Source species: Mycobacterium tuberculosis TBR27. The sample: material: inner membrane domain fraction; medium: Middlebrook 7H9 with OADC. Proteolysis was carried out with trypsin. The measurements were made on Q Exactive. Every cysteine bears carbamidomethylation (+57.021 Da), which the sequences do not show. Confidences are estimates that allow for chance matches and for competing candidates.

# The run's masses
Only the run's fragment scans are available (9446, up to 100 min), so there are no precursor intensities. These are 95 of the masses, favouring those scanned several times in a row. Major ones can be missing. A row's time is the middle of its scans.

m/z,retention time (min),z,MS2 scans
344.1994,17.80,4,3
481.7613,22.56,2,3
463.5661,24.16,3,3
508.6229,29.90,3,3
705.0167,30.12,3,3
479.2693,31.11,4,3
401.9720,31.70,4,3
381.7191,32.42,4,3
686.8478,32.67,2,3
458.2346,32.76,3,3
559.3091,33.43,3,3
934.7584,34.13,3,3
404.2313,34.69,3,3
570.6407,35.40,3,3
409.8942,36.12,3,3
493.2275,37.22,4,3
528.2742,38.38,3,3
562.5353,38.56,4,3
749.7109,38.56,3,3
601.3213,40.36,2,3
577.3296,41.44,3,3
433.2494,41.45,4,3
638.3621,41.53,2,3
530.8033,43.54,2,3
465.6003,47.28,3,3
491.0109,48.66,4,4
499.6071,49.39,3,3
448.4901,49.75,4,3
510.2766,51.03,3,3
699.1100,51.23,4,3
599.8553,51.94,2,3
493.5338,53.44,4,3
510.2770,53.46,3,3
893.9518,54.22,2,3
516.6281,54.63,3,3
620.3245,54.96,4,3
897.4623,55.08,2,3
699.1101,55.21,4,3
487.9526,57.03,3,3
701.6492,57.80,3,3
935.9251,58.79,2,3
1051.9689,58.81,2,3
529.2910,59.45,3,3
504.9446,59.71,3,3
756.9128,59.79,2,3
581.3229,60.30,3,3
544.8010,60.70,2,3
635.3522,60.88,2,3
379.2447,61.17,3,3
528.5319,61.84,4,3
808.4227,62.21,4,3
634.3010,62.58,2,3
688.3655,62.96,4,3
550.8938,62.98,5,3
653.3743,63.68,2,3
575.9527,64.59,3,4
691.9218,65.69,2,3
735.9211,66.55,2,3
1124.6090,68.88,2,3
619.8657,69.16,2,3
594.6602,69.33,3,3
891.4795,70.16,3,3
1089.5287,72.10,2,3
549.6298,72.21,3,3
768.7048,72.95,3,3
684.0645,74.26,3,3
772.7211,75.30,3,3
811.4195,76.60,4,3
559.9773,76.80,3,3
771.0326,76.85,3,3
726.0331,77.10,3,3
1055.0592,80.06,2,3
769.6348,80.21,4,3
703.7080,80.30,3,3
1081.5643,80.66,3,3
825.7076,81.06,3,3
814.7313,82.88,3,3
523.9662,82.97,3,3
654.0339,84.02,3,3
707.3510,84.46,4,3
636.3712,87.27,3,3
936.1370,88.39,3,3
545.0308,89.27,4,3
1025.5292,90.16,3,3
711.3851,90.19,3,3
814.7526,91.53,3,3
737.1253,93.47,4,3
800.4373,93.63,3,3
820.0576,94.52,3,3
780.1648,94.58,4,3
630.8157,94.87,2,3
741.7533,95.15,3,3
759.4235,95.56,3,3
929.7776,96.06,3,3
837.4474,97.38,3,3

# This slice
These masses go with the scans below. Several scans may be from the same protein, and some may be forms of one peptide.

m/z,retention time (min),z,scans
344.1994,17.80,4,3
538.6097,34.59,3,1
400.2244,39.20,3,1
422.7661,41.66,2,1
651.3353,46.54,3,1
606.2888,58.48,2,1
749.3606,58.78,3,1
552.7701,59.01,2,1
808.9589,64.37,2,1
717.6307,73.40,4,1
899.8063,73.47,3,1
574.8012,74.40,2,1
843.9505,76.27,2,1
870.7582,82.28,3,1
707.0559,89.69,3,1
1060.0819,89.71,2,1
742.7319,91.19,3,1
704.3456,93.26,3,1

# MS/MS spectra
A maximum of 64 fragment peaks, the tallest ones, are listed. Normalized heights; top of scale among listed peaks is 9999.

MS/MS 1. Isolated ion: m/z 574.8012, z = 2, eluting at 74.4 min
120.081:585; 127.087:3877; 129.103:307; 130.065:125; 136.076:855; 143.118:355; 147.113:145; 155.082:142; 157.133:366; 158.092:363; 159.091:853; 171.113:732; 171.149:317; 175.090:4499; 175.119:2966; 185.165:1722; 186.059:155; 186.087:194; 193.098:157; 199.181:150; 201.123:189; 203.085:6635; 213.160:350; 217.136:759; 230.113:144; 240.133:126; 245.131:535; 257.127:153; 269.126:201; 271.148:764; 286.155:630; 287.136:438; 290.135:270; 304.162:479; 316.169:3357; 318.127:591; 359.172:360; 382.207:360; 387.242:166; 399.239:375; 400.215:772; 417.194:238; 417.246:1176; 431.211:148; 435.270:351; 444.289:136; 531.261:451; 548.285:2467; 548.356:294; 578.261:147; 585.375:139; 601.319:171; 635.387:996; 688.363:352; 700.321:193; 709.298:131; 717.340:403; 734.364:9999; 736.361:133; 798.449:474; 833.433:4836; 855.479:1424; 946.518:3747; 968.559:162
Ion assignments:
- y1-NH3, 158.09
- imm. W, 159.09
- a2, 175.09
- y1, 175.12
- int. LV-CO, 185.17
- b2, 203.09
- int. LV, 213.16
- int. ML-CO, 217.14
- int. ML, 245.13
- y2-H2O, 286.16
- y2-NH3, 287.14
- int. WM-CO, 290.14
- y2, 304.16
- b3, 316.17
- int. WM, 318.13
- y5-NH3 2+, 359.17
- y3-H2O, 399.24
- y3-NH3, 400.22
- int. VWM, 417.19
- y3, 417.25
- int. WML, 431.21
- y4-NH3, 531.26
- y4, 548.29
- b5, 601.32
- y5-NH3, 717.34
- y5, 734.36
- y6, 833.43
- y7, 946.52
Matches:
1) AMLVWMLER, probability 0.99

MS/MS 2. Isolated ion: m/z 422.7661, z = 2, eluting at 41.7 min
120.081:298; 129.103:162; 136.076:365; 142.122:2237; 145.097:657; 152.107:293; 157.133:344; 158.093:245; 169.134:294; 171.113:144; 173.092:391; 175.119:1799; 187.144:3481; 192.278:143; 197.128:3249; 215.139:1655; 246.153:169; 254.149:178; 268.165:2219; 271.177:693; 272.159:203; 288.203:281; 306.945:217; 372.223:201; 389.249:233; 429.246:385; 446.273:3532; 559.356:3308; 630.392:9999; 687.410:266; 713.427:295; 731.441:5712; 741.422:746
Ion assignments:
- int. TA-CO, 145.10
- y1-NH3, 158.09
- int. LG, 171.11
- int. TA, 173.09
- y1, 175.12
- a2, 187.14
- b2-H2O, 197.13
- b2, 215.14
- int. LGT-H2O, 254.15
- b3-H2O, 268.17
- y2-NH3, 271.18
- int. LGT, 272.16
- y2, 288.20
- y3-NH3, 372.22
- y3, 389.25
- y4-NH3, 429.25
- y4, 446.27
- y5, 559.36
- y6, 630.39
- y7-H2O, 713.43
- y7, 731.44
Matches:
1) ITALGTLR, probability 0.99

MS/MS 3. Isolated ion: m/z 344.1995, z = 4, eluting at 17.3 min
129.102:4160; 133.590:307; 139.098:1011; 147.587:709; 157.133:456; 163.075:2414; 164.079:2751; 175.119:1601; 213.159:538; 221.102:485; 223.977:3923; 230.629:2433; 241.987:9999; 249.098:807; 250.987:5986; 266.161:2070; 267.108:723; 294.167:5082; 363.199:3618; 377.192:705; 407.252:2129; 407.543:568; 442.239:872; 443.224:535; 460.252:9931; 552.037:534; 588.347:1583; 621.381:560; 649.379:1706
Ion assignments:
- b2 2+, 147.59
- y1, 175.12
- y4 2+, 230.63
- int. EH-H2O, 249.10
- int. HK, 266.16
- int. EH, 267.11
- b2, 294.17
- y3, 363.20
- b3, 407.25
- y4-H2O, 442.24
- y4-NH3, 443.22
- y4, 460.25
- y5, 588.35
- a5, 621.38
- b5, 649.38
Matches:
1) RHLLEHKPSTR, probability 0.99

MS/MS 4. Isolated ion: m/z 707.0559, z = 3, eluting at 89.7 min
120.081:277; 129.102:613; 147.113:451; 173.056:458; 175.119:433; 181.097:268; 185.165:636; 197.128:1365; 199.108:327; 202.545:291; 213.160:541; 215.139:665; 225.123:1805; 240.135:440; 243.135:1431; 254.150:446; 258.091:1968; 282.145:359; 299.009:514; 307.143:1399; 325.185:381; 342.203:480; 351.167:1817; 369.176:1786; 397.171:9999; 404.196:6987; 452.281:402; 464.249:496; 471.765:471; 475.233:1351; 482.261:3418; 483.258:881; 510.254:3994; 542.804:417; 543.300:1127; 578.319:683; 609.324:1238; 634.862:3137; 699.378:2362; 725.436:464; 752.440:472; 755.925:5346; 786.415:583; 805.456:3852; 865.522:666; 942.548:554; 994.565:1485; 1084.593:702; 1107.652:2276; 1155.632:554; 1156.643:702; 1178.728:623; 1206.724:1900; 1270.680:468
Ion assignments:
- y1-H2O, 129.10
- y1, 147.11
- int. GD, 173.06
- int. PT-H2O, 181.10
- int. IV-CO, 185.17
- a2, 197.13
- int. PT, 199.11
- int. IV, 213.16
- int. TI, 215.14
- b2, 225.12
- int. LE, 243.14
- a3, 254.15
- int. PC, 258.09
- b3, 282.15
- y2, 307.14
- int. VLE, 342.20
- a4, 369.18
- b4, 397.17
- y3, 404.20
- y8 2+, 471.77
- y4, 475.23
- a5, 482.26
- a5 isotope, 483.26
- b5, 510.25
- y10 2+, 542.80
- y11 2+, 578.32
- b6, 609.32
- y12 2+, 634.86
- y13 2+, 699.38
- y14 2+, 755.93
- y7, 786.42
- y15 2+, 805.46
- y10, 1084.59
- y11, 1155.63
- y11 isotope, 1156.64
Matches:
1) [Gln->pyro-Glu]-QLGDIVLELAAARPTIAPCK, probability 0.99

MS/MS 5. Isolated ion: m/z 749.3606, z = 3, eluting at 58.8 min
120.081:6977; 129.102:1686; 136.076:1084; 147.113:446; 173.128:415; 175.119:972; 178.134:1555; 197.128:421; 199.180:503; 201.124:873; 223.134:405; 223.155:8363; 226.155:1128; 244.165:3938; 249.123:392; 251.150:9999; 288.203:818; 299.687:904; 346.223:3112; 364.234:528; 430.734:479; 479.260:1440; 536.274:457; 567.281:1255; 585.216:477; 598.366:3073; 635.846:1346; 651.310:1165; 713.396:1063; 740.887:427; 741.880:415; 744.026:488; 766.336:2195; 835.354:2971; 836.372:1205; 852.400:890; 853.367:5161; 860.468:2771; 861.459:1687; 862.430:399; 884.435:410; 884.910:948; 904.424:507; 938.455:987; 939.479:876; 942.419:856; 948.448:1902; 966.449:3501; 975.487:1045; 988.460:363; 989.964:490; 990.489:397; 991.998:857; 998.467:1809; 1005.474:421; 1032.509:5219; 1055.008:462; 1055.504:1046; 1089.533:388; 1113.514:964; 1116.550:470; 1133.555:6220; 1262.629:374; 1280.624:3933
Ion assignments:
- imm. F, 120.08
- y1-H2O, 129.10
- y1, 147.11
- int. SL-CO, 173.13
- int. SL, 201.12
- a2, 223.16
- y2-H2O, 226.16
- y2, 244.17
- int. FT, 249.12
- b2, 251.15
- y5 2+, 299.69
- b3-H2O, 346.22
- b3, 364.23
- y7 2+, 430.73
- b4, 479.26
- y10 2+, 567.28
- y5, 598.37
- b6, 651.31
- y6, 713.40
- b7, 766.34
- b8-H2O, 835.35
- b8-H2O isotope, 836.37
- b8, 853.37
- y7, 860.47
- y7 isotope, 861.46
- a9, 938.46
- b9-H2O, 948.45
- b9, 966.45
- y8, 975.49
- y18 2+, 998.47
- y9, 1032.51
- y19 2+, 1055.01
- y19 2+ isotope, 1055.50
- b10, 1113.51
- y10, 1133.56
- y11, 1280.62
Matches:
1) HLLDGDDSLFTGDFDRPTPK, probability 0.99

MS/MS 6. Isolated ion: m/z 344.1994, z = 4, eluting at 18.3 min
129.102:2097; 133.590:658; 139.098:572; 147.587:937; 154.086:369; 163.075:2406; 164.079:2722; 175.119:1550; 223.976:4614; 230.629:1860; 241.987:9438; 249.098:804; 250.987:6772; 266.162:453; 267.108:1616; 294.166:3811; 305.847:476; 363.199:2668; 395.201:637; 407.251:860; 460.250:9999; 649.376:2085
The same precursor as scan 3. Recurring here: scan 3's b2, b2 2+, b3, b5, y1, y3, y4 and y4 2+.
Ion assignments:
- b2 2+, 147.59
- y1, 175.12
- y4 2+, 230.63
- int. EH-H2O, 249.10
- int. HK, 266.16
- int. EH, 267.11
- b2, 294.17
- y3, 363.20
- int. EHK, 395.20
- b3, 407.25
- y4, 460.25
- b5, 649.38
Matches:
1) RHLLEHKPSTR, probability 0.99

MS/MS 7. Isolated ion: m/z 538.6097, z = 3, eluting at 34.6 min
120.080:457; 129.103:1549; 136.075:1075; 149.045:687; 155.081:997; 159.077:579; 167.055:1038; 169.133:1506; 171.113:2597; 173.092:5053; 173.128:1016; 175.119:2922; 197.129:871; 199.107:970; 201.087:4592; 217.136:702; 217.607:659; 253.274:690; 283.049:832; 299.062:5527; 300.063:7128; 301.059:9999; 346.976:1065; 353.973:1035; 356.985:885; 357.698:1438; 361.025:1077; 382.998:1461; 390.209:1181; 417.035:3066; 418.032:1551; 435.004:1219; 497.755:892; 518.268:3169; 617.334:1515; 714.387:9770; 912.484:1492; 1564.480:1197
Ion assignments:
- a2, 173.09
- y1, 175.12
- b2, 201.09
- y6 2+, 357.70
- y3, 390.21
- y4, 518.27
- y5, 617.33
- y6, 714.39
- y8, 912.48
Matches:
1) AEASIETPTPVQSQR, probability 0.99

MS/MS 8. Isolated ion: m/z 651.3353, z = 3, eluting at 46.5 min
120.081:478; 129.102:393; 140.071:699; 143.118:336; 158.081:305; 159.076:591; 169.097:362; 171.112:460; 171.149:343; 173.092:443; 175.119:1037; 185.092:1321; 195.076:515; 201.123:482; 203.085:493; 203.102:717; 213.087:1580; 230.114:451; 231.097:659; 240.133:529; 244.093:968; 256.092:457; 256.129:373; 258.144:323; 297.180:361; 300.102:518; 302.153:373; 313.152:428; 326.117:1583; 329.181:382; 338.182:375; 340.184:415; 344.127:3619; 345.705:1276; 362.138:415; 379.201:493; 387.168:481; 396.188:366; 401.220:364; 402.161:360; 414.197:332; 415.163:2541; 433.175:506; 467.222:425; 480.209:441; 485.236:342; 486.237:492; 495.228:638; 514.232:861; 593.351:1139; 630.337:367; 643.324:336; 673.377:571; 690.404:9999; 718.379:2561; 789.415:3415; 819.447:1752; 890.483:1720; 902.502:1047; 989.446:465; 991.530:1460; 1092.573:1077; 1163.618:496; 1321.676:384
Ion assignments:
- int. AV-CO, 143.12
- int. SA, 159.08
- int. PA, 169.10
- int. AV, 171.11
- int. AT, 173.09
- y1, 175.12
- int. MA, 203.09
- a2, 203.10
- b2-H2O, 213.09
- int. SAA, 230.11
- b2, 231.10
- int. VSA-H2O, 240.13
- int. VSA, 258.14
- y5 2+, 297.18
- int. MAV, 302.15
- int. VSAA, 329.18
- b3-H2O, 344.13
- y6 2+, 345.71
- b3, 362.14
- y7-H2O 2+, 401.22
- b4-H2O, 415.16
- b4, 433.18
- b5-H2O, 514.23
- y5, 593.35
- y6-NH3, 673.38
- y6, 690.40
- y7, 819.45
- y8, 890.48
- y9, 991.53
- y10, 1092.57
- y11, 1163.62
- y13, 1321.68
Matches:
1) ETMAVVSAATTAEPPAHLR, probability 0.99

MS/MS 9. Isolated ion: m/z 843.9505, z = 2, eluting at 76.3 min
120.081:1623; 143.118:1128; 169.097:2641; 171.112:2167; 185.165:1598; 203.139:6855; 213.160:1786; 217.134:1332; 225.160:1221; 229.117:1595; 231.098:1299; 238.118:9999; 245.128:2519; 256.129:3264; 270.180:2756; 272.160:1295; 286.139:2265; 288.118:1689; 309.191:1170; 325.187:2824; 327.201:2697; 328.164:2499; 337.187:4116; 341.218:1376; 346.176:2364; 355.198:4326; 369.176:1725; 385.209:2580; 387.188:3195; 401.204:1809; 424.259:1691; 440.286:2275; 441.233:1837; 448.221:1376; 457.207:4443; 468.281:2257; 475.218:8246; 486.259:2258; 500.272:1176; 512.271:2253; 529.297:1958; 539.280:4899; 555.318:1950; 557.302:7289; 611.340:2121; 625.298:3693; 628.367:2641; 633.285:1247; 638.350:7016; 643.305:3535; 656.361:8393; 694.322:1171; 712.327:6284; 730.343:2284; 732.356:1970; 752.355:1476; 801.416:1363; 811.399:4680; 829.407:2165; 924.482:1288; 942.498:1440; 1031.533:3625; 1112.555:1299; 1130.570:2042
Ion assignments:
- imm. F, 120.08
- a2, 143.12
- b2, 171.11
- y2, 203.14
- int. PAS-H2O, 238.12
- int. PAS, 256.13
- int. LGV, 270.18
- b3, 272.16
- int. DLG, 286.14
- int. ATD, 288.12
- int. PFT-H2O, 328.16
- int. PFT, 346.18
- int. PASV, 355.20
- b4-H2O, 369.18
- int. DLGV, 385.21
- b4, 387.19
- int. ATDL, 401.20
- int. PASVL, 468.28
- int. PFTE, 475.22
- b5, 500.27
- b6-H2O, 539.28
- a7, 628.37
- b7-H2O, 638.35
- int. PFTEPA, 643.31
- b7, 656.36
- y10, 1031.53
- b11-H2O, 1112.56
- b11, 1130.57
Matches:
1) VATDLGVPFTEPASVLA, probability 0.99

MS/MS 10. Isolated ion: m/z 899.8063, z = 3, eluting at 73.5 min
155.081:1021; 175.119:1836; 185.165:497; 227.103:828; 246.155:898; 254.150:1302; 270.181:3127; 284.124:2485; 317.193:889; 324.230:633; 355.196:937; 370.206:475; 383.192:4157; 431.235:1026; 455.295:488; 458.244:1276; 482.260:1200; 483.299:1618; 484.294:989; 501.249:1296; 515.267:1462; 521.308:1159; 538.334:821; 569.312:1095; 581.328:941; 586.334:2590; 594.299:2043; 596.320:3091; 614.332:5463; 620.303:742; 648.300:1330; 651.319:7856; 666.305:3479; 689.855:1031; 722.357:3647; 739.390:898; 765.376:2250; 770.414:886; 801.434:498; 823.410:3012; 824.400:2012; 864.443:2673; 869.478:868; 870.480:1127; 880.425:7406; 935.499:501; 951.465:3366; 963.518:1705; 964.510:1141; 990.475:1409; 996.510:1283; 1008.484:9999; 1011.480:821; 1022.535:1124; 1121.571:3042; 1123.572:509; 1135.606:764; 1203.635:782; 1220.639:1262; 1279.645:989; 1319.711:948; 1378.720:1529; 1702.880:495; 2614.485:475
Ion assignments:
- int. PG, 155.08
- y1, 175.12
- int. EP, 227.10
- y2, 246.16
- int. GVP, 254.15
- b3, 270.18
- int. PAD, 284.12
- y3, 317.19
- int. PGVE, 383.19
- y4, 431.24
- b5, 458.24
- int. PADVV, 482.26
- b6, 515.27
- int. PADVVV, 581.33
- a7, 586.33
- y5, 594.30
- b7-H2O, 596.32
- b7, 614.33
- y6, 651.32
- y7, 722.36
- y8, 823.41
- y8 isotope, 824.40
- y9, 880.43
- y10, 951.47
- y11-H2O, 990.48
- b11, 996.51
- y11, 1008.48
- y12, 1121.57
- y13, 1220.64
- b14, 1279.65
- y14, 1319.71
Matches:
1) GVLMGGVPGVEPADVVVIGAGTAGYNAAR, probability 0.99

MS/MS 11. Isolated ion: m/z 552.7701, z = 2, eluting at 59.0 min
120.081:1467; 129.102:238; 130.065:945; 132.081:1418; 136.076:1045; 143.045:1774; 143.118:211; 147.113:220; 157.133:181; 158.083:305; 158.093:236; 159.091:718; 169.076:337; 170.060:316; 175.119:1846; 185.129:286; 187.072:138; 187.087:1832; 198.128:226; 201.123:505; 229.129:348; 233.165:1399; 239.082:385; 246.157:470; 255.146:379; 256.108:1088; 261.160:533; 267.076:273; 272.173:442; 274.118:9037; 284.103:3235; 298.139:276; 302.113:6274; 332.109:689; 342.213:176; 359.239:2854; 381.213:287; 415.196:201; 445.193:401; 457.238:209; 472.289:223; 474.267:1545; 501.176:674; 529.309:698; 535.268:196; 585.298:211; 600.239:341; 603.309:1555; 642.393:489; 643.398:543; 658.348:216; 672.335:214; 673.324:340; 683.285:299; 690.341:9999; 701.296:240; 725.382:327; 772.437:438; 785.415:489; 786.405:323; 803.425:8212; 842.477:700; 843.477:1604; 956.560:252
Ion assignments:
- int. LA-CO, 157.13
- y1-NH3, 158.09
- imm. W, 159.09
- y1, 175.12
- int. LA, 185.13
- int. LS, 201.12
- y2-NH3, 229.13
- y2, 246.16
- a2, 274.12
- b2-H2O, 284.10
- b2, 302.11
- int. SED, 332.11
- y3-NH3, 342.21
- y3, 359.24
- b3, 415.20
- int. LSED, 445.19
- y4-NH3, 457.24
- y4, 474.27
- y5-H2O, 585.30
- y5, 603.31
- y6-H2O, 672.34
- y6, 690.34
- y7-H2O, 785.42
- y7-NH3, 786.41
- y7, 803.43
Matches:
1) DWLSEDLAR, probability 0.99
Probably co-isolated: FLAELGSLPR, 2+, precursor 551.82. Ions: b2 261.16, y2 272.17, y4 472.29, y5 529.31, y6 642.39, y8 842.48

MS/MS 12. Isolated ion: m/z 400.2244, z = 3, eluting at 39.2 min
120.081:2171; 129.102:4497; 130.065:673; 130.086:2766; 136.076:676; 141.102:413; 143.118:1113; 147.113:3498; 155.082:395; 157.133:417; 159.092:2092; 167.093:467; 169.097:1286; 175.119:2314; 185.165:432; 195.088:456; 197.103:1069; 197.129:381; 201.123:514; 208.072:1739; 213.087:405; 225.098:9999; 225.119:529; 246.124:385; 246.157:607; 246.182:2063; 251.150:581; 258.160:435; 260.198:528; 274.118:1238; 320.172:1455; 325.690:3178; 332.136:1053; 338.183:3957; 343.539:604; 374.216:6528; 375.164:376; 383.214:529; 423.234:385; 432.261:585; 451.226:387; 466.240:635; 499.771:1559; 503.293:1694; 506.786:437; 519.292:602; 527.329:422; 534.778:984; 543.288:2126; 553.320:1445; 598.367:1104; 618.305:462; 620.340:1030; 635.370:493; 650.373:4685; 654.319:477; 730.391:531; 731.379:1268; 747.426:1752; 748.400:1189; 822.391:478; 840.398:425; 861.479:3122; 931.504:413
Ion assignments:
- y1-H2O, 129.10
- y1-NH3, 130.09
- y1, 147.11
- imm. W, 159.09
- b2, 201.12
- y2, 246.18
- b3-H2O, 320.17
- b3, 338.18
- int. TSW, 375.16
- y3, 432.26
- int. SHIQ, 466.24
- y8 2+, 499.77
- y4, 519.29
- y9-NH3 2+, 534.78
- y9 2+, 543.29
- y5, 620.34
- y6-H2O, 730.39
- y6-NH3, 731.38
- y6, 748.40
- y7, 861.48
Matches:
1) ISHIQTSWVK, probability 0.99
Probably co-isolated: DGPAIPPGIHAR, 3+, precursor 400.89. Ions: y1 175.12, y2 246.16, y3 383.21, y5 553.32, y6 650.37, y7 747.43

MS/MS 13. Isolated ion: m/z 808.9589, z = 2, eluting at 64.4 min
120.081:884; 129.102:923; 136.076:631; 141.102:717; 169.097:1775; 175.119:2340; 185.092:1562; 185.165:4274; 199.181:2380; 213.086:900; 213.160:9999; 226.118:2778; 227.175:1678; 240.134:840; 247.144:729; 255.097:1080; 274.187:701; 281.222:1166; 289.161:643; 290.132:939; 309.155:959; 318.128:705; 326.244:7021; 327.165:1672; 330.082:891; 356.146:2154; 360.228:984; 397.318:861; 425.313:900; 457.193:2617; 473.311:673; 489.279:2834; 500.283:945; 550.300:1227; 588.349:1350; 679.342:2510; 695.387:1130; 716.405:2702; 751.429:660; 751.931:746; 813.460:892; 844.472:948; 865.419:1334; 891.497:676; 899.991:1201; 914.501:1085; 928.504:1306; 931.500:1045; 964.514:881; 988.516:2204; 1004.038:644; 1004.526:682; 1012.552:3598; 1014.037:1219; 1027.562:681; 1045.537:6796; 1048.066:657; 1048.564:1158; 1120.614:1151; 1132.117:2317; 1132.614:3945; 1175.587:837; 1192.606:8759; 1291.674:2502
Ion assignments:
- imm. F, 120.08
- y1, 175.12
- a2, 185.17
- int. LL-CO, 199.18
- b2, 213.16
- int. LL, 227.18
- int. VF, 247.14
- y2, 289.16
- b3, 326.24
- int. LVF, 360.23
- a4, 397.32
- b4, 425.31
- int. LLVF, 473.31
- y4, 489.28
- y5, 588.35
- y7, 716.41
- y8, 844.47
- y9, 931.50
- y10, 988.52
- b11-NH3, 1012.55
- y11, 1045.54
- y12-NH3, 1175.59
- y12, 1192.61
- y13, 1291.67
Matches:
1) VLLVFGGSQGAVSLNR, probability 0.99

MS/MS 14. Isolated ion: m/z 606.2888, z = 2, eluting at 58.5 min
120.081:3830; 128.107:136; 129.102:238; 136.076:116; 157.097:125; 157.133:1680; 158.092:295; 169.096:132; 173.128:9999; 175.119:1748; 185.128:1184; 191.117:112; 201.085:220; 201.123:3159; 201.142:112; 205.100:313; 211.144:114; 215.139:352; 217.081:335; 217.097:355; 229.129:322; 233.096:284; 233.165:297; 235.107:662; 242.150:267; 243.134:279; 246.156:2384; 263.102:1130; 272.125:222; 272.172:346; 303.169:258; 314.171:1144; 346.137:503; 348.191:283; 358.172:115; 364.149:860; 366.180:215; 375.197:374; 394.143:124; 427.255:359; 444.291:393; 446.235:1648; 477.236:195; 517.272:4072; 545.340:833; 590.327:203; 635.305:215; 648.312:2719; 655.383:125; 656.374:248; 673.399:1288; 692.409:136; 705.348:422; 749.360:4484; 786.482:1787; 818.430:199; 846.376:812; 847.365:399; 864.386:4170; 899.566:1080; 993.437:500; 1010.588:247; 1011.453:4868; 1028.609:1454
Ion assignments:
- imm. F, 120.08
- y1-NH3, 158.09
- a2, 173.13
- y1, 175.12
- int. AE, 201.09
- b2, 201.12
- int. TM-CO, 205.10
- int. DT, 217.08
- y2-NH3, 229.13
- int. TM, 233.10
- int. FD-CO, 235.11
- y2, 246.16
- int. FD, 263.10
- int. AAE, 272.13
- int. FDT-H2O, 346.14
- b3, 348.19
- y3-NH3, 358.17
- int. FDT, 364.15
- y7-H2O 2+, 366.18
- y3, 375.20
- y4, 446.24
- int. LFDT, 477.24
- y5, 517.27
- y6, 648.31
- y7, 749.36
- y8-H2O, 846.38
- y8-NH3, 847.37
- y8, 864.39
- y9-H2O, 993.44
- y9, 1011.45
Matches:
1) SLFDTMAAEAR, probability 0.99
Probably co-isolated: AIEILQTGVIR, 2+, precursor 606.87. Ions: b2 185.13, b3 314.17, b4 427.26, y4 444.29, y5 545.34, y6 673.40, y7 786.48, y8 899.57, y9 1028.61

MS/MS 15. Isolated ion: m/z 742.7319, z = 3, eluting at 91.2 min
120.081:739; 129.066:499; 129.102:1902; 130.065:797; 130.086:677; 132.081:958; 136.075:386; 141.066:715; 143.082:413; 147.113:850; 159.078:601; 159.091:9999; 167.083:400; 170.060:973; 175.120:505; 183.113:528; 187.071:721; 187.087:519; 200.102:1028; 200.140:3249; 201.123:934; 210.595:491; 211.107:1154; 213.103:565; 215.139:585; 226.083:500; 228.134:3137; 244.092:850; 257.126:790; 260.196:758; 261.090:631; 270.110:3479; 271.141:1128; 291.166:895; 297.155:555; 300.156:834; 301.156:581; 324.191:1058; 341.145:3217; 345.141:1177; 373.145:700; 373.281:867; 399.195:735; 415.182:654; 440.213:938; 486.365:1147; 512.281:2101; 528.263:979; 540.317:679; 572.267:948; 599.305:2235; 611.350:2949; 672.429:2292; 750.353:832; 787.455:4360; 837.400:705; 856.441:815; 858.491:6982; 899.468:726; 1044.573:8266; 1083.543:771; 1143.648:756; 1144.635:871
Ion assignments:
- int. AG, 129.07
- y1-H2O, 129.10
- y1-NH3, 130.09
- int. GT-H2O, 141.07
- b2, 143.08
- y1, 147.11
- int. GT, 159.08
- imm. W, 159.09
- int. AD, 187.07
- b3, 200.10
- int. QV-CO, 200.14
- int. QV, 228.13
- int. DQ, 244.09
- int. GAQ, 257.13
- y2, 260.20
- b4, 271.14
- int. ADL, 300.16
- int. GTAD, 345.14
- int. WAD, 373.15
- y3, 373.28
- b5, 399.20
- int. DADL, 415.18
- y4, 486.37
- b6, 512.28
- b7, 611.35
- y6, 672.43
- y7, 787.46
- y8, 858.49
- y9, 1044.57
- b12, 1083.54
- y10, 1143.65
- y10 isotope, 1144.64
Matches:
1) AAGAQLVGTADQVWADADLLLK, probability 0.99

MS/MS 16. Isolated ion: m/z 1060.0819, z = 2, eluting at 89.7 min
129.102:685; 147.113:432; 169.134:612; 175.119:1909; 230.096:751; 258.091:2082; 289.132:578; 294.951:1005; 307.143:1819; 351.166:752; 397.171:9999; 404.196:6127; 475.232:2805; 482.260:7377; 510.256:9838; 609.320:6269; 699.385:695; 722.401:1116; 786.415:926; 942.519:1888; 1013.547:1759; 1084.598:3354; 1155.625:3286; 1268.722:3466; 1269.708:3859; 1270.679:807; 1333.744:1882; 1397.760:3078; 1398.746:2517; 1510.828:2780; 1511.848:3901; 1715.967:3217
The same neutral mass as scan 4, in a different charge state and at about the same time. Shared peaks include scan 4's y1, y2, y3, y4, y7, y10, y11 and y13 2+.
Ion assignments:
- y1-H2O, 129.10
- y1, 147.11
- int. PC-CO, 230.10
- int. PC, 258.09
- y2-H2O, 289.13
- y2, 307.14
- b4, 397.17
- y3, 404.20
- y4, 475.23
- a5, 482.26
- b5, 510.26
- b6, 609.32
- y13 2+, 699.39
- b7, 722.40
- y7, 786.42
- y8, 942.52
- y9, 1013.55
- y10, 1084.60
- y11, 1155.63
- y12, 1268.72
- y12 isotope, 1269.71
- b13, 1333.74
- y13, 1397.76
- y13 isotope, 1398.75
- y14, 1510.83
- y14 isotope, 1511.85
- b17, 1715.97
Matches:
1) [Gln->pyro-Glu]-QLGDIVLELAAARPTIAPCK, probability 0.99

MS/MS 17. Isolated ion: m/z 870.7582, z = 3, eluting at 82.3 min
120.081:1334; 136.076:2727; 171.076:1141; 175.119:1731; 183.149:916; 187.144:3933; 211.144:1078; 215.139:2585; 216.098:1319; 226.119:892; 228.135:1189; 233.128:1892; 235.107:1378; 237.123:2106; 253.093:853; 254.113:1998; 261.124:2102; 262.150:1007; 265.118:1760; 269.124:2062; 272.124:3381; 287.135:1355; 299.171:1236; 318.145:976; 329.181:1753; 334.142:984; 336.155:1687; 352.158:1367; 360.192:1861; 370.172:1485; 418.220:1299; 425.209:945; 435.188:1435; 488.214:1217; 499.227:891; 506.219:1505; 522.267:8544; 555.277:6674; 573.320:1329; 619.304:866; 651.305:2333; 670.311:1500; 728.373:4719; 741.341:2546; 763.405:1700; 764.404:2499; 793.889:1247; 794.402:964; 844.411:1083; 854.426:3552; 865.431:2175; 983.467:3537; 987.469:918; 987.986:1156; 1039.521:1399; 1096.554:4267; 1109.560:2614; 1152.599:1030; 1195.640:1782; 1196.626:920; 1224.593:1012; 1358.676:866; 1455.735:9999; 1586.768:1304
Ion assignments:
- imm. Y, 136.08
- b2-H2O, 171.08
- y1, 175.12
- int. LT-CO, 187.14
- int. LT, 215.14
- int. TN, 216.10
- int. PY-CO, 233.13
- int. YA, 235.11
- int. TY-CO, 237.12
- int. DH, 253.09
- int. PY, 261.12
- int. TY, 265.12
- int. TNA-H2O, 269.12
- b3-H2O, 272.12
- int. TNA, 287.14
- int. TYA-H2O, 318.15
- int. LTN, 329.18
- int. TYA, 336.16
- int. PYV, 360.19
- y3, 418.22
- b4-H2O, 435.19
- b5-H2O, 506.22
- y4, 555.28
- b6-H2O, 619.30
- y5, 670.31
- y12 2+, 728.37
- y6, 741.34
- y13 2+, 793.89
- y13 2+ isotope, 794.40
- y14 2+, 844.41
- y7, 854.43
- y8, 983.47
- y17 2+, 987.47
- y17 2+ isotope, 987.99
- y9, 1096.55
- y11, 1358.68
- y12, 1455.74
- y13, 1586.77
Matches:
1) TSTYALTNATMPYVLELADHGWR, probability 0.99

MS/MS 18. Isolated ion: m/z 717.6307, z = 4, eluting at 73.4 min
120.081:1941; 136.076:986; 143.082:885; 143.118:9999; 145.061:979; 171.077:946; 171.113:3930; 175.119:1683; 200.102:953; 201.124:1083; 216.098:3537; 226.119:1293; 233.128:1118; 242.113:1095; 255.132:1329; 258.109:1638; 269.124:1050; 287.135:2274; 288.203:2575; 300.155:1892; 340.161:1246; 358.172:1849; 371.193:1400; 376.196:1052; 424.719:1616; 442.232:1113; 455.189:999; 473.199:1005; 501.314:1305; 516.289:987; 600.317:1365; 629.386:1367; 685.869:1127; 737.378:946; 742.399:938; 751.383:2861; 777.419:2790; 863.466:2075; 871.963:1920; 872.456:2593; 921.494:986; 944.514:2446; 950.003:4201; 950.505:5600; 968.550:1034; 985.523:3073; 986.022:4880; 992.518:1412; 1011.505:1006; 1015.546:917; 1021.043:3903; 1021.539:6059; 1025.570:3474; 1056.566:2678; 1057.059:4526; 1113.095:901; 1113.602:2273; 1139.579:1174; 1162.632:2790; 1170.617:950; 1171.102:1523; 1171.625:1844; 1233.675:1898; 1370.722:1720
Ion assignments:
- int. AA, 143.08
- a2, 143.12
- int. SG, 145.06
- b2, 171.11
- y1, 175.12
- int. GAA, 200.10
- int. SGA, 216.10
- int. PQ, 226.12
- int. AAD, 258.11
- int. SGAA, 287.14
- y2, 288.20
- int. ADL, 300.16
- int. PQN, 340.16
- int. AADL, 371.19
- y12 2+, 685.87
- y15 2+, 871.96
- y15 2+ isotope, 872.46
- y16 2+, 921.49
- y17 2+, 950.00
- y17 2+ isotope, 950.51
- y8, 968.55
- y18 2+, 985.52
- y18 2+ isotope, 986.02
- y19 2+, 1021.04
- y19 2+ isotope, 1021.54
- y9, 1025.57
- y20 2+, 1056.57
- y20 2+ isotope, 1057.06
- y21 2+, 1113.10
- y21 2+ isotope, 1113.60
- y10, 1162.63
- y22 2+, 1170.62
- y22 2+ isotope, 1171.10
- y11, 1233.68
- y12, 1370.72
Matches:
1) AVSGAAADLAAAGVCVLHAHGPQNVLELR, probability 0.99

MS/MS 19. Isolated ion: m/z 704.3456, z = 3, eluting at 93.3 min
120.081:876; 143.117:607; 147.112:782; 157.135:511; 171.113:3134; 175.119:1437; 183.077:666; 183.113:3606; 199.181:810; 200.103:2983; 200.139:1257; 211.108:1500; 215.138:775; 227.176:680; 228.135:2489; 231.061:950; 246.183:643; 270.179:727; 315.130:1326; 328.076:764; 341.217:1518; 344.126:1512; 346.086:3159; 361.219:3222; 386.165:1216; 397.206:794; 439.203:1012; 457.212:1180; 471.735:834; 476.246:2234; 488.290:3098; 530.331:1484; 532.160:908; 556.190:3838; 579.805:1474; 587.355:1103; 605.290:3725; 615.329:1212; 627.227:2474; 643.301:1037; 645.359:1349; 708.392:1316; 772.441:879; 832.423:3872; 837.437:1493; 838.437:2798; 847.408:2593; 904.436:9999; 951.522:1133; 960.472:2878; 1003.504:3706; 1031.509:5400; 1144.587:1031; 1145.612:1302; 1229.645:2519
Ion assignments:
- y1, 175.12
- a2, 183.11
- b2, 211.11
- int. LNL, 341.22
- int. DDD, 346.09
- y3, 361.22
- y8-H2O 2+, 471.74
- y4, 476.25
- b5, 556.19
- y5, 605.29
- b6, 627.23
- y7, 832.42
- y8, 960.47
- y9, 1031.51
- y10, 1144.59
Matches:
1) [Gln->pyro-Glu]-QVDDDALNLLAQQVEDSVR, probability 0.99

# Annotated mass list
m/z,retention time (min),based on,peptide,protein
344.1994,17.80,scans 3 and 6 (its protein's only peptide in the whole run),RHLLEHKPSTR,rpmI (rests on one peptide)
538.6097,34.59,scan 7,AEASIETPTPVQSQR,tatA
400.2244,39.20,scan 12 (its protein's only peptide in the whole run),ISHIQTSWVK,fbiC (rests on one peptide)
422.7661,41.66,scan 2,ITALGTLR,murG
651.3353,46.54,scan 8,ETMAVVSAATTAEPPAHLR,rskA
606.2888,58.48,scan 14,SLFDTMAAEAR,Rv1509
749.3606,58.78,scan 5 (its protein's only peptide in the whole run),HLLDGDDSLFTGDFDRPTPK,tatB (rests on one peptide)
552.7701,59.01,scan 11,DWLSEDLAR,Rv1509
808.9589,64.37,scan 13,VLLVFGGSQGAVSLNR,murG
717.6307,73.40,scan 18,AVSGAAADLAAAGVCVLHAHGPQNVLELR,murG
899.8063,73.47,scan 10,GVLMGGVPGVEPADVVVIGAGTAGYNAAR,ald
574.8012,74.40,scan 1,AMLVWMLER,Rv1509
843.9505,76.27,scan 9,VATDLGVPFTEPASVLA,ald
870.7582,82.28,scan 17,TSTYALTNATMPYVLELADHGWR,ald
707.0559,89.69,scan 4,[Gln->pyro-Glu]-QLGDIVLELAAARPTIAPCK,Rv1509
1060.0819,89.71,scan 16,[Gln->pyro-Glu]-QLGDIVLELAAARPTIAPCK,Rv1509
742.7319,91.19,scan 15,AAGAQLVGTADQVWADADLLLK,ald
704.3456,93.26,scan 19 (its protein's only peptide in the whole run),[Gln->pyro-Glu]-QVDDDALNLLAQQVEDSVR,nrdR (rests on one peptide)

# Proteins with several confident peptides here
- Scans 1, 4, 11, 14 and 16: 4 peptides of Uncharacterized protein Rv1509 (Rv1509, P9WLW3). These scans cover residues 35-45, 49-57, 100-119 and 236-244 of its 293 residues.
- Scans 2, 13 and 18: 3 peptides of UDP-N-acetylglucosamine--N-acetylmuramyl-(pentapeptide) pyrophosphoryl-undecaprenol N-acetylglucosamine transferase (murG, P9WJK9). These scans cover residues 68-75 and 231-275 of its 410 residues.
- Scans 9, 10, 15 and 17: 4 peptides of Alanine dehydrogenase (ald, P9WQB1). These scans cover residues 52-73, 157-185, 308-330 and 355-371 of its 371 residues.